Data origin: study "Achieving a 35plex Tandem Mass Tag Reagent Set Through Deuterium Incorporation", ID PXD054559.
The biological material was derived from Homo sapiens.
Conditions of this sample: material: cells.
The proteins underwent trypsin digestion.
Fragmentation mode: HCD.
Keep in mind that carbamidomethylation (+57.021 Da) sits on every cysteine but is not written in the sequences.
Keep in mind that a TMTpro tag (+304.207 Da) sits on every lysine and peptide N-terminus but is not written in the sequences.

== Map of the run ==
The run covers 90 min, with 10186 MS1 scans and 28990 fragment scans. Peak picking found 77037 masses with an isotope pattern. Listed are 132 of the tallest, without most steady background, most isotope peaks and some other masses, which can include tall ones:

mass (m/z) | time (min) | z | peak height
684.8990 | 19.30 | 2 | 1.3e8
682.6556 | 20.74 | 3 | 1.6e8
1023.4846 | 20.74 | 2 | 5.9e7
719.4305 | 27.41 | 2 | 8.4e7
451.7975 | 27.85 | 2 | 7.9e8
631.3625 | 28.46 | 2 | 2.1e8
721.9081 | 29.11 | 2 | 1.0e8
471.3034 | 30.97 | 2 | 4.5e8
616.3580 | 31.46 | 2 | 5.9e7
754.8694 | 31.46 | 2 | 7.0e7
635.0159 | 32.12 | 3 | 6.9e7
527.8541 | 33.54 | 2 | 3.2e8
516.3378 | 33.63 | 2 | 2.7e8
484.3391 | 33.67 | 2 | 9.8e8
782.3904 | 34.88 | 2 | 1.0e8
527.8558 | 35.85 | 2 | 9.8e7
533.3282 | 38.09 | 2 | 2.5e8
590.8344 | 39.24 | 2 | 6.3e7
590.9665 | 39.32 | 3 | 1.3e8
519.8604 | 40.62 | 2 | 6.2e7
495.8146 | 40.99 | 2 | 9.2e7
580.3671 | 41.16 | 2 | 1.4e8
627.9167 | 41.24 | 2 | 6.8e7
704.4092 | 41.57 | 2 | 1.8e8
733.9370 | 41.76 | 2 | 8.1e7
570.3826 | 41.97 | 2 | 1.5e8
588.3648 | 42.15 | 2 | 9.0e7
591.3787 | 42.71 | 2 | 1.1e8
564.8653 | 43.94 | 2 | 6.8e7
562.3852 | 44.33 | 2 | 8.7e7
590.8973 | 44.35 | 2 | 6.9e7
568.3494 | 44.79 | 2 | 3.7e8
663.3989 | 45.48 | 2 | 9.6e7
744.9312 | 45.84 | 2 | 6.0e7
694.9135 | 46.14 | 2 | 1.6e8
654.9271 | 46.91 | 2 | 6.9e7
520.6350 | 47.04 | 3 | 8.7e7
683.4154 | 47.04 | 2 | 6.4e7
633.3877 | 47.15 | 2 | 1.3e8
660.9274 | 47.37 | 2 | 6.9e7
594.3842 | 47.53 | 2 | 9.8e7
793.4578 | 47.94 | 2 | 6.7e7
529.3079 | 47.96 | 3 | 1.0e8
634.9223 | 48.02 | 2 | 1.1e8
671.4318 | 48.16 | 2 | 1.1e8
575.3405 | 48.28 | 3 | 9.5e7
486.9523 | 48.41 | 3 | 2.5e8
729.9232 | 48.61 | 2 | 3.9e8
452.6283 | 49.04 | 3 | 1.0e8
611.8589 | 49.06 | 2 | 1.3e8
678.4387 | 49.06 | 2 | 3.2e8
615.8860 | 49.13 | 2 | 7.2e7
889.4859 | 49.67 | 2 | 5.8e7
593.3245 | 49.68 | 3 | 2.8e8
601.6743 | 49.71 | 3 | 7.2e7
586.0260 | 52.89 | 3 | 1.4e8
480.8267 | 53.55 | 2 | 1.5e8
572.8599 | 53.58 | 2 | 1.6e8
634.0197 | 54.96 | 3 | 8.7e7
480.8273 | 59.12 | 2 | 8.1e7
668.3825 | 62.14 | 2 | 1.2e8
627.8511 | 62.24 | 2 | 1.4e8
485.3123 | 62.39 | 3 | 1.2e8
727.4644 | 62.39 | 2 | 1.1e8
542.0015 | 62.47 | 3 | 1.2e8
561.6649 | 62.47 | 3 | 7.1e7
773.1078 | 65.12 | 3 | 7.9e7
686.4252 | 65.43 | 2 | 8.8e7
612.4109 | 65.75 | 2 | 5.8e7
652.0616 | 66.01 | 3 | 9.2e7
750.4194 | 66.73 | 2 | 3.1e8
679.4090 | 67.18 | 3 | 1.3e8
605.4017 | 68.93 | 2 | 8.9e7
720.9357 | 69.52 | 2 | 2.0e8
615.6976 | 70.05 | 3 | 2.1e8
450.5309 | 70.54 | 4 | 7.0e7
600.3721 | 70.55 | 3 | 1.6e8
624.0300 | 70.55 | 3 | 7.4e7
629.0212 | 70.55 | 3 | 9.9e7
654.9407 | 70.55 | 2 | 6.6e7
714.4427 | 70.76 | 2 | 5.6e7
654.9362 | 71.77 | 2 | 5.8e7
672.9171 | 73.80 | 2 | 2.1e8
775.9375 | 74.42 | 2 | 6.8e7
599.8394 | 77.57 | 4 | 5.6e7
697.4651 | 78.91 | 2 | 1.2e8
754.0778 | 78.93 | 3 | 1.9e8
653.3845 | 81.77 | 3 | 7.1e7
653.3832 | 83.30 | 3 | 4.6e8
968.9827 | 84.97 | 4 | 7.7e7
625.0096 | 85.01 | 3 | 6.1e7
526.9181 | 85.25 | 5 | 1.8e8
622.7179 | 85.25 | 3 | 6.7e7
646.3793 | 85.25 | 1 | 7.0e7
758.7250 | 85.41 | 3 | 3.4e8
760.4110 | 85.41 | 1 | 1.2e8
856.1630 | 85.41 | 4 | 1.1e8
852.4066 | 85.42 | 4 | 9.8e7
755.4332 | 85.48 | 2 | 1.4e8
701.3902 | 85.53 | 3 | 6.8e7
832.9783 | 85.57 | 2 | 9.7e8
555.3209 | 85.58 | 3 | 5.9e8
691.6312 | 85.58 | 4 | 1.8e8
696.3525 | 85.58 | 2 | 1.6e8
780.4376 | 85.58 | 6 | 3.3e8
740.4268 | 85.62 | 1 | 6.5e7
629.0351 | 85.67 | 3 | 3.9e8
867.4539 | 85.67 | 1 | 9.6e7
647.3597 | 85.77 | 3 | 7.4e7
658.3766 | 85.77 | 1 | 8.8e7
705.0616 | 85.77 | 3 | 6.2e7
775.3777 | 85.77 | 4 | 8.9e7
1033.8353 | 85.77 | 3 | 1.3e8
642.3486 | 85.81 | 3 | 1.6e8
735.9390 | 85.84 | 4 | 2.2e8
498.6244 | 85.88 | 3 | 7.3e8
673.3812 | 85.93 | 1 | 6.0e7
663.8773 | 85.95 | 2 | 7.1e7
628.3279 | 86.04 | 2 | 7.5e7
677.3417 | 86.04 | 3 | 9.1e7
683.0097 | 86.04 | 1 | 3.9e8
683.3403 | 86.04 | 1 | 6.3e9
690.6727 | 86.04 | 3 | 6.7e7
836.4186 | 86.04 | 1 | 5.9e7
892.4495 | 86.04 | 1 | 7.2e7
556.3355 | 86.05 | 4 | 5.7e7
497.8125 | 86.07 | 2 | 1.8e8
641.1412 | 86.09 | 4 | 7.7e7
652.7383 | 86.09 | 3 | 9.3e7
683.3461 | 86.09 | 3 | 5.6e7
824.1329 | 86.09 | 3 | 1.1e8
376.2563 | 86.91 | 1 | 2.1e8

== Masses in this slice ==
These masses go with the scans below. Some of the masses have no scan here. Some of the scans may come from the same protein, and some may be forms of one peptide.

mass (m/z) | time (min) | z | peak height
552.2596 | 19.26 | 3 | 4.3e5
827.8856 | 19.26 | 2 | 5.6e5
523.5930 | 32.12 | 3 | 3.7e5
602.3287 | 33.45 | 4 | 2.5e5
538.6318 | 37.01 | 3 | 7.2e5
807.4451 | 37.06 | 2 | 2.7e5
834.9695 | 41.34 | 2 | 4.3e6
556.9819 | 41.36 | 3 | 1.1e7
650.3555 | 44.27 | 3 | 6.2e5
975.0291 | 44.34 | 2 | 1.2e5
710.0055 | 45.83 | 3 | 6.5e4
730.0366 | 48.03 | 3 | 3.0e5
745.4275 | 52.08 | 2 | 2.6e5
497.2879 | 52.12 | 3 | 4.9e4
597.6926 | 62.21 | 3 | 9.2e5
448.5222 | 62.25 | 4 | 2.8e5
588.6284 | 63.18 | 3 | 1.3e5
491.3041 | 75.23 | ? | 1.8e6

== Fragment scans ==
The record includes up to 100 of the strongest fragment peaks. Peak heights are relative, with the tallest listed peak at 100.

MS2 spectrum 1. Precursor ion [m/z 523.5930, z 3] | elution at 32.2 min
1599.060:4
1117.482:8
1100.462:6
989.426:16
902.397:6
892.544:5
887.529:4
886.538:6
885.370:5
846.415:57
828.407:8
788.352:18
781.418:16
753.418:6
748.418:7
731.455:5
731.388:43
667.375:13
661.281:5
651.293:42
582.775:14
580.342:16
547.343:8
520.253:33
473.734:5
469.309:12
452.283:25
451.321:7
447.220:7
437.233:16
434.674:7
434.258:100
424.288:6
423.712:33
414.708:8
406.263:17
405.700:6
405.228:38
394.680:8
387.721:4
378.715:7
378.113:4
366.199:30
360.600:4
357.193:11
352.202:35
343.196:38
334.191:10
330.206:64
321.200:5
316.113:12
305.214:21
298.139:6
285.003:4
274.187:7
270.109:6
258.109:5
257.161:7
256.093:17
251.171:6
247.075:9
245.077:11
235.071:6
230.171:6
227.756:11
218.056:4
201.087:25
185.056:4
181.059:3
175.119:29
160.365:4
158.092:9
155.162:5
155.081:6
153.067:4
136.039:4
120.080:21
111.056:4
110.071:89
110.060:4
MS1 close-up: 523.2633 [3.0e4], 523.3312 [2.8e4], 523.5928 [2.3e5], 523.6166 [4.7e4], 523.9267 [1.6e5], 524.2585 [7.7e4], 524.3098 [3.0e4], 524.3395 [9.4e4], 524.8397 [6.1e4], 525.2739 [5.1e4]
Fragment assignments: 175.119 = y1 +R; 274.187 = y2 +V; 405.228 = y3 +M; 520.253 = y4 +D; 651.293 = y5 +M; 788.352 = y6 +H; 394.680 = y6^2; 902.397 = y7 +N; 989.426 = y8 +S; 1117.482 = y9 +Q; 452.283 = b1 +F; 580.342 = b2 +Q; 667.375 = b3 +S; 781.418 = b4 +N; 582.775 = b7^2 +HMD; 158.092 = y1-17; 257.161 = y2-17; 885.370 = y7-17; 1100.462 = y9-17; 424.288 = a1; 753.418 = a4; 378.113 = int. MDM; 110.071 = H immonium; 120.080 = F immonium; 305.214 = tag ion
Peptide call: FQSNHMDMVR [high]
Protein: 5-formyltetrahydrofolate cyclo-ligase (MTHFS, P49914)

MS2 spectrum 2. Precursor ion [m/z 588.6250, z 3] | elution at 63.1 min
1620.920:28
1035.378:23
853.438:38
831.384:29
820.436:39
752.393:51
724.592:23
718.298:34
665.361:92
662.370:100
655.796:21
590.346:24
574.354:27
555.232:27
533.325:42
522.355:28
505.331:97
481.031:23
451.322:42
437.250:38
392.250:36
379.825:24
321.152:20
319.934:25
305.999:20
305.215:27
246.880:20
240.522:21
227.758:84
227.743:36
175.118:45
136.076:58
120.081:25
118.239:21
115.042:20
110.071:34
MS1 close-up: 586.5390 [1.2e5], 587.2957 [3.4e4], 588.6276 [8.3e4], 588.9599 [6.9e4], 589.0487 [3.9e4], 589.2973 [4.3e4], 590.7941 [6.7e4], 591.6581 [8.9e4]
Fragment assignments: 175.118 = y1 +R; 437.250 = y3 +VY; 752.393 = y6 +SLD; 853.438 = y7 +T; 392.250 = b1 +S; 505.331 = b2 +L; 665.361 = b3 +C; 321.152 = y2-17; 136.076 = Y immonium; 305.215 = tag ion
Peptide call: SLCMDTSLDVYR [high]
Protein: Dehydrogenase/reductase SDR family member 7 (DHRS7, Q9Y394)

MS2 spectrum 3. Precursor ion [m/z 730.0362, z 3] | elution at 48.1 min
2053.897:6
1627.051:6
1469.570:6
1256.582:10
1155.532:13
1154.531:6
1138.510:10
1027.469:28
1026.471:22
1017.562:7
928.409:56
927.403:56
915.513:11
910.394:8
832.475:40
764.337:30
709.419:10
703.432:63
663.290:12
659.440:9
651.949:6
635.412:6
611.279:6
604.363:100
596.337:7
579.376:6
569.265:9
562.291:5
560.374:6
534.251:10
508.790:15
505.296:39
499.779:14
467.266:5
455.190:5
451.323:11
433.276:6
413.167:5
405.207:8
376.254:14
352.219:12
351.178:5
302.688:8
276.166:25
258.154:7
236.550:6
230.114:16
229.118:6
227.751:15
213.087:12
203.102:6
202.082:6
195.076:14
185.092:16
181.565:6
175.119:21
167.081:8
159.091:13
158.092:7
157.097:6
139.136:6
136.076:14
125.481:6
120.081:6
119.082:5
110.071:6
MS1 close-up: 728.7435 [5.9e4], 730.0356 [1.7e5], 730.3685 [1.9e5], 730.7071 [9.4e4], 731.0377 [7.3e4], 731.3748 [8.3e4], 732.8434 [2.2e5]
Fragment assignments: 175.119 = y1 +R; 276.166 = y2 +T; 405.207 = y3 +E; 534.251 = y4 +E; 663.290 = y5 +E; 764.337 = y6 +T; 927.403 = y7 +Y; 1026.471 = y8 +V; 1154.531 = y9 +Q; 376.254 = b1 +A; 505.296 = b2 +E; 604.363 = b3 +V; 703.432 = b4 +V; 832.475 = b5 +E; 158.092 = y1-17; 258.154 = y2-18; 910.394 = y7-17; 569.265 = y9-17^2; 915.513 = b6-18; 185.092 = int. TT-18; 203.102 = int. TT; 229.118 = int. EV; 230.114 = int. TQ; 136.076 = Y immonium; 928.409 = y7 M+1; 1027.469 = y8 M+1
Peptide call: AEVVETTQVYTEEETR [high]
Protein: Plectin (PLEC, Q15149)

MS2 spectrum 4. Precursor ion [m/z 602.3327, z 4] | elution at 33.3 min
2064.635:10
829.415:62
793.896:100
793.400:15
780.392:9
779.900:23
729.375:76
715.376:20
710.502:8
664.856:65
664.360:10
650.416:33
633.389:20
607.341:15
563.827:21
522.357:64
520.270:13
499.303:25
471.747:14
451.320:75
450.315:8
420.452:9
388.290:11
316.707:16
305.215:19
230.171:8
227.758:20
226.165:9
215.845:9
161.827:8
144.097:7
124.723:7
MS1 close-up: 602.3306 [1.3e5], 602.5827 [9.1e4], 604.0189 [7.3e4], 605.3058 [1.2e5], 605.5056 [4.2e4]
Fragment assignments: 451.320 = y1 +K; 226.165 = y1^2; 522.357 = y2 +A; 650.416 = y3 +Q; 499.303 = b3^2 +KME; 563.827 = b4^2 +E; 607.341 = b5^2 +S; 664.856 = b6^2 +D; 729.375 = b7^2 +E; 793.896 = b8^2 +E; 829.415 = b9^2 +A; 633.389 = y3-17; 305.215 = tag ion
Peptide call: KMEESDEEAVQAK [high]
Protein: Lysine-specific demethylase 2A (KDM2A, Q9Y2K7)

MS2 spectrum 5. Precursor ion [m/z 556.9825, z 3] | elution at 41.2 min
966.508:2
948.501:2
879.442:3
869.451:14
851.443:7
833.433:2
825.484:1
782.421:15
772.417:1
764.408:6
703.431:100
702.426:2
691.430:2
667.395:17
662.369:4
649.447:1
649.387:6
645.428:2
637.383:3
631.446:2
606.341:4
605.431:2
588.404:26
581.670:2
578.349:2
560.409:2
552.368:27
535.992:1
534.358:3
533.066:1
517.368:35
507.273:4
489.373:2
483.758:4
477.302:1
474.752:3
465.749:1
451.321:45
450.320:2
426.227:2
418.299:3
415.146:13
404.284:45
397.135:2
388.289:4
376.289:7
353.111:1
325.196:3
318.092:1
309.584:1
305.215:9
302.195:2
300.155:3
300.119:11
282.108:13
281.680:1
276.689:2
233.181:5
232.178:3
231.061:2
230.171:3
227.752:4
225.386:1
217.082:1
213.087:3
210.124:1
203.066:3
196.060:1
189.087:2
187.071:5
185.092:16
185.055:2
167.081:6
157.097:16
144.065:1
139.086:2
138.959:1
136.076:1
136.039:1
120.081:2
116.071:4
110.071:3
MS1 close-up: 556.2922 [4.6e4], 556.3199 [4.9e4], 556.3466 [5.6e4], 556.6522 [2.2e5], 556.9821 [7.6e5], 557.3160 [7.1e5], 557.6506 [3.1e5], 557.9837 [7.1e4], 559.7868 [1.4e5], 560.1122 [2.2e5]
Fragment assignments: 451.321 = y1 +K; 552.368 = y2 +T; 276.689 = y2^2; 667.395 = y3 +D; 782.421 = y4 +D; 869.451 = y5 +S; 966.508 = y6 +P; 483.758 = y6^2; 404.284 = b1 +V; 517.368 = b2 +L; 588.404 = b3 +A; 703.431 = b4 +D; 534.358 = y2-18; 649.387 = y3-18; 325.196 = y3-18^2; 764.408 = y4-18; 851.443 = y5-18; 426.227 = y5-18^2; 948.501 = y6-18; 474.752 = y6-18^2; 376.289 = a1; 489.373 = a2; 560.409 = a3; 157.097 = int. PS-28; 167.081 = int. PS-18; 185.055 = int. SD-18; 185.092 = int. PS; 187.071 = int. AD; 189.087 = int. DT-28; 203.066 = int. SD; 213.087 = int. DP; 217.082 = int. DT; 231.061 = int. DD; 282.108 = int. DPS-18; 300.119 = int. DPS; 300.155 = int. LAD; 318.092 = int. SDD; 415.146 = int. DPSD; 305.215 = tag ion
Peptide call: VLADPSDDTK [high]
Protein: Plectin (PLEC, Q15149) (or a close relative)

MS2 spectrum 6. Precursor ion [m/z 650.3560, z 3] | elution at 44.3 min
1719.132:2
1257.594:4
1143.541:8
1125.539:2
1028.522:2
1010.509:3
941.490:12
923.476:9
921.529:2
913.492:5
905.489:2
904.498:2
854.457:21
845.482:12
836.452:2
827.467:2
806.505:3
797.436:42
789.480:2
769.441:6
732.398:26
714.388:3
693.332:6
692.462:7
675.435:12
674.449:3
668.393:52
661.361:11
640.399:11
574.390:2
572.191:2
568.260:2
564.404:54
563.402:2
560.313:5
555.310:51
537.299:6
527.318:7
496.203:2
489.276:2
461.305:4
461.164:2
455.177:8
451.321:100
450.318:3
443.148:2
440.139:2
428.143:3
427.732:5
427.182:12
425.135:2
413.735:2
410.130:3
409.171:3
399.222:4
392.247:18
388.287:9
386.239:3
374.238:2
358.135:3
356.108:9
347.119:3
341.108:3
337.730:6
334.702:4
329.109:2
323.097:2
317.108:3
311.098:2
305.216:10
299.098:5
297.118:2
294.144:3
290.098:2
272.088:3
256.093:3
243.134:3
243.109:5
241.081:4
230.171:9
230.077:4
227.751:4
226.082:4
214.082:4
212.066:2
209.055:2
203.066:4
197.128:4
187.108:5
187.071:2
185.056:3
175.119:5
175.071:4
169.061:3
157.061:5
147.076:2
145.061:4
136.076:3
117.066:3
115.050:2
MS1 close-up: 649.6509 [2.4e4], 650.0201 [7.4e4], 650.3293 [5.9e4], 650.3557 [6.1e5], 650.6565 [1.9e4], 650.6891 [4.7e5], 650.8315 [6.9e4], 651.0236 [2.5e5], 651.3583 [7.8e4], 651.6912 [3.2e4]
Fragment assignments: 451.321 = y1 +K; 564.404 = y2 +L; 692.462 = y3 +Q; 806.505 = y4 +N; 921.529 = y5 +D; 392.247 = b1 +S; 555.310 = b2 +Y; 668.393 = b3 +L; 797.436 = b4 +E; 854.457 = b5 +G; 941.490 = b6 +S; 1028.522 = b7 +S; 1143.541 = b8 +D; 1257.594 = b9 +N; 674.449 = y3-18; 675.435 = y3-17; 789.480 = y4-17; 904.498 = y5-17; 537.299 = b2-18; 836.452 = b5-18; 923.476 = b6-18; 1010.509 = b7-18; 1125.539 = b8-18; 527.318 = a2; 640.399 = a3; 769.441 = a4; 913.492 = a6; 117.066 = int. GS-28; 145.061 = int. GS; 147.076 = int. SS-28; 157.061 = int. SS-18; 169.061 = int. EG-18; 175.071 = int. SS; 185.056 = int. SD-18; 187.071 = int. EG; 203.066 = int. SD; 230.077 = int. DN; 243.109 = int. NQ; 243.134 = int. LE; 272.088 = int. SSD-18; 290.098 = int. SSD; 299.098 = int. SDN-18; 317.108 = int. SDN; 347.119 = int. GSSD; 358.135 = int. DNQ; 136.076 = Y immonium; 305.216 = tag ion
Peptide call: SYLEGSSDNQLK [high]
Protein: Probable ATP-dependent RNA helicase DDX20 (DDX20, Q9UHI6)

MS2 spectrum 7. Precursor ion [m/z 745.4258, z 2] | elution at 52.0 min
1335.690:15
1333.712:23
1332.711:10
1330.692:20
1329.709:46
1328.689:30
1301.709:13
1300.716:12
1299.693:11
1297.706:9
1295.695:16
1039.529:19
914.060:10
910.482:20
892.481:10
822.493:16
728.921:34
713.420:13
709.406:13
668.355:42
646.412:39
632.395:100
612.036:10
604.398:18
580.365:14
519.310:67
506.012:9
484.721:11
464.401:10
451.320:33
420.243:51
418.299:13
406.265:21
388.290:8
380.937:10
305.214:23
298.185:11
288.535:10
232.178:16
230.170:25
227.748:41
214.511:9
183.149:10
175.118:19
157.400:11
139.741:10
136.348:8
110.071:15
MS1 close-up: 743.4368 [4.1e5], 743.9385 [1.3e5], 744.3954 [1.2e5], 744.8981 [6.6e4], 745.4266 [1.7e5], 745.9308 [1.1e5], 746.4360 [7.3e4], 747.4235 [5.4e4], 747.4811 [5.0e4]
Fragment assignments: 451.320 = y1 +K; 580.365 = y2 +E; 709.406 = y3 +E; 822.493 = y4 +L; 406.265 = b1 +T; 668.355 = b3 +FD; 910.482 = b5 +LE; 1039.529 = b6 +E; 892.481 = b5-18; 305.214 = tag ion
Peptide call: TFDLEEK [fairly high] / TFDIEEK [very low]
Protein: Lysine-specific demethylase 2A (KDM2A, Q9Y2K7) (or a close relative)

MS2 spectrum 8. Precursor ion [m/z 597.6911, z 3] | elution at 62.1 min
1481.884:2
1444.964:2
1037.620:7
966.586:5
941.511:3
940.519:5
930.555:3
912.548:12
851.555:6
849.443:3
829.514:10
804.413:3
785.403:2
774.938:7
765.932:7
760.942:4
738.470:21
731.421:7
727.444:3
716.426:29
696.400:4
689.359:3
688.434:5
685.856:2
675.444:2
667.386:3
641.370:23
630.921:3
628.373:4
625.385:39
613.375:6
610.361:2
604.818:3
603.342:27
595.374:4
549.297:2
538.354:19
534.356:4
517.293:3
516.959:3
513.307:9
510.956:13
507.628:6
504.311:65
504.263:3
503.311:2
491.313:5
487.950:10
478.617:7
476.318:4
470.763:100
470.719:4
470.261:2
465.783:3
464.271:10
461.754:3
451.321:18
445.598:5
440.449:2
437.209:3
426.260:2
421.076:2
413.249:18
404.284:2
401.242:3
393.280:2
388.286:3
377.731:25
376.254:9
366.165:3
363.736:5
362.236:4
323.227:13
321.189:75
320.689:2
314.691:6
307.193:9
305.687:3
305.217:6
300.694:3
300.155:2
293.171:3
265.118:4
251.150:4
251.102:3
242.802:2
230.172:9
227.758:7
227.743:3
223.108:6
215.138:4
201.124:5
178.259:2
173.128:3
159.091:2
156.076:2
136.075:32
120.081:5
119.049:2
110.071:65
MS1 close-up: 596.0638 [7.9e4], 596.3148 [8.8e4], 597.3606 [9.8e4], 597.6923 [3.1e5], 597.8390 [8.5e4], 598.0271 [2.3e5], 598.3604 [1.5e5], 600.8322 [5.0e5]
Fragment assignments: 451.321 = y1 +K; 538.354 = y2 +S; 625.385 = y3 +S; 738.470 = y4 +L; 851.555 = y5 +I; 966.586 = y6 +D; 1037.620 = y7 +A; 376.254 = b1 +A; 504.311 = b2 +Q; 641.370 = b3 +H; 321.189 = b3^2; 377.731 = b4^2 +L; 413.249 = b5^2 +A; 940.519 = b6 +D; 470.763 = b6^2; 461.754 = b6-18^2; 476.318 = a2; 613.375 = a3; 173.128 = int. LS-28; 201.124 = int. LS; 251.150 = int. HL; 300.155 = int. LAD; 401.242 = int. ILSS; 110.071 = H immonium; 305.217 = tag ion
Peptide call: AQHLADILSSK [high]
Protein: Probable ATP-dependent RNA helicase DDX20 (DDX20, Q9UHI6)

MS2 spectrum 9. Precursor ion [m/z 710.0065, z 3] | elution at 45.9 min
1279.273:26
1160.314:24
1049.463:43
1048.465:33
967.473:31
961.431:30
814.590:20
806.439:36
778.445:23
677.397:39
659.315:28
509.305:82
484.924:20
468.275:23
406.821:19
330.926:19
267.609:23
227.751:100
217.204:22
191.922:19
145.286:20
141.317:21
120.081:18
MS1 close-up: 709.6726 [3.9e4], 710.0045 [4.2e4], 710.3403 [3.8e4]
Fragment assignments: 961.431 = y8; 1048.465 = y9 +S; 509.305 = b2 +GF; 677.397 = b4 +PA; 806.439 = b5 +E; 778.445 = a5; 120.081 = F immonium; 1049.463 = y9 M+1
Peptide call: GFPAECISGNMNQNQR picked at isotope +1 [fairly high]
Protein: Probable ATP-dependent RNA helicase DDX20 (DDX20, Q9UHI6)

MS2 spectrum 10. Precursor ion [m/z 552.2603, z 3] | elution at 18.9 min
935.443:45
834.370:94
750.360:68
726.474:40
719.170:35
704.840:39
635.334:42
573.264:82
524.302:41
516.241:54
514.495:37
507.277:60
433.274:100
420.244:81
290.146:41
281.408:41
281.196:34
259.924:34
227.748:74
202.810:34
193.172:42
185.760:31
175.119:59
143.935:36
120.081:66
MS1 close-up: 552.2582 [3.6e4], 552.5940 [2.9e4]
Fragment assignments: 175.119 = y1 +R; 290.146 = y2 +D; 516.241 = y4 +PE; 573.264 = y5 +G; 834.370 = y8 +GGF; 420.244 = b1 +D; 507.277 = b2 +S; 635.334 = b3 +Q; 750.360 = b4 +D; 935.443 = b7 +AGG; 120.081 = F immonium
Peptide call: DSQDAGGFGPEDR [high]
Protein: Plectin (PLEC, Q15149)

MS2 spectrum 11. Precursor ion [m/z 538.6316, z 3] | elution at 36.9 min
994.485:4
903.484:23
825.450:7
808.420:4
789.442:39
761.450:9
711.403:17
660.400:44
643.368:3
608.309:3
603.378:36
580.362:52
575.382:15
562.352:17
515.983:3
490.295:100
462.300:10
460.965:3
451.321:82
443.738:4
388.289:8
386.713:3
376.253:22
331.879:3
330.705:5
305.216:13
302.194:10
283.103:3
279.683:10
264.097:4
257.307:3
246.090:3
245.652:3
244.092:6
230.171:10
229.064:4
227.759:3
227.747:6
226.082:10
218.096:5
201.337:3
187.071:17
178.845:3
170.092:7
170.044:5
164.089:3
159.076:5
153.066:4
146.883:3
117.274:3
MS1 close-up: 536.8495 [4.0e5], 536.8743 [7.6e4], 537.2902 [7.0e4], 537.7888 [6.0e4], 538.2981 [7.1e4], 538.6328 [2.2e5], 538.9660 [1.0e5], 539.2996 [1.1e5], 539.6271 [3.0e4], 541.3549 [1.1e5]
Fragment assignments: 451.321 = y1 +K; 580.362 = y2 +E; 711.403 = y3 +M; 825.450 = y4 +N; 376.253 = b1 +A; 490.295 = b2 +N; 603.378 = b3 +L; 660.400 = b4 +G; 789.442 = b5 +E; 903.484 = b6 +N; 562.352 = y2-18; 808.420 = y4-17; 994.485 = y6-17; 643.368 = b4-17; 462.300 = a2; 575.382 = a3; 761.450 = a5; 159.076 = int. GE-28; 187.071 = int. GE; 218.096 = int. NM-28; 226.082 = int. EN-18; 244.092 = int. EN; 246.090 = int. NM; 305.216 = tag ion
Peptide call: ANLGENMEK [high]
Protein: Cytoskeleton-associated protein 2 (CKAP2, Q8WWK9)

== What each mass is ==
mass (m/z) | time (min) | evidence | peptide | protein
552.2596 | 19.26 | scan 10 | DSQDAGGFGPEDR | PLEC
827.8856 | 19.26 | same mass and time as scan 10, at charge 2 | DSQDAGGFGPEDR | PLEC
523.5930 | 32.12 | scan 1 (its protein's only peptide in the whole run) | FQSNHMDMVR | MTHFS (rests on one peptide)
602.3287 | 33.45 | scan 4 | KMEESDEEAVQAK | KDM2A
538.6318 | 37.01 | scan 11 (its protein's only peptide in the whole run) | ANLGENMEK | CKAP2 (rests on one peptide)
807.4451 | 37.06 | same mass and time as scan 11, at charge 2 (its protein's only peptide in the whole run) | ANLGENMEK | CKAP2 (rests on one peptide)
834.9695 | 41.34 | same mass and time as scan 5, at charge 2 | VLADPSDDTK | PLEC (or a close relative)
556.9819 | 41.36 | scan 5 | VLADPSDDTK | PLEC (or a close relative)
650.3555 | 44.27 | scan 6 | SYLEGSSDNQLK | DDX20
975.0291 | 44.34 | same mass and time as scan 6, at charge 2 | SYLEGSSDNQLK | DDX20
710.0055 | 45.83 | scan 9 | GFPAECISGNMNQNQR picked at isotope +1 | DDX20
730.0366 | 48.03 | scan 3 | AEVVETTQVYTEEETR | PLEC
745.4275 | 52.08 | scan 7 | TFDLEEK | KDM2A (or a close relative)
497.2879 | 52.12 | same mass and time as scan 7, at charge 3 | TFDLEEK | KDM2A (or a close relative)
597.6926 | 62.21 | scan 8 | AQHLADILSSK | DDX20
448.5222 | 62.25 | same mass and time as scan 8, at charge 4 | AQHLADILSSK | DDX20
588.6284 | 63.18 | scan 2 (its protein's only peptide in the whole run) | SLCMDTSLDVYR | DHRS7 (rests on one peptide)
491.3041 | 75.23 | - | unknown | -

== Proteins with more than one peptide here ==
- Scans 3, 5 and 10: 3 peptides of Plectin (PLEC, Q15149). These scans cover residues 1076-1088, 2979-2988 and 3686-3701 of its 4684 residues. 1 of the peptides could also come from a close relative.
- Scans 4 and 7: 2 peptides of Lysine-specific demethylase 2A (KDM2A, Q9Y2K7). These scans cover residues 37-43 and 688-700 of its 1162 residues. 1 of the peptides could also come from a close relative.
- Scans 6, 8 and 9: 3 peptides of Probable ATP-dependent RNA helicase DDX20 (DDX20, Q9UHI6). These scans cover residues 322-348 and 672-683 of its 824 residues.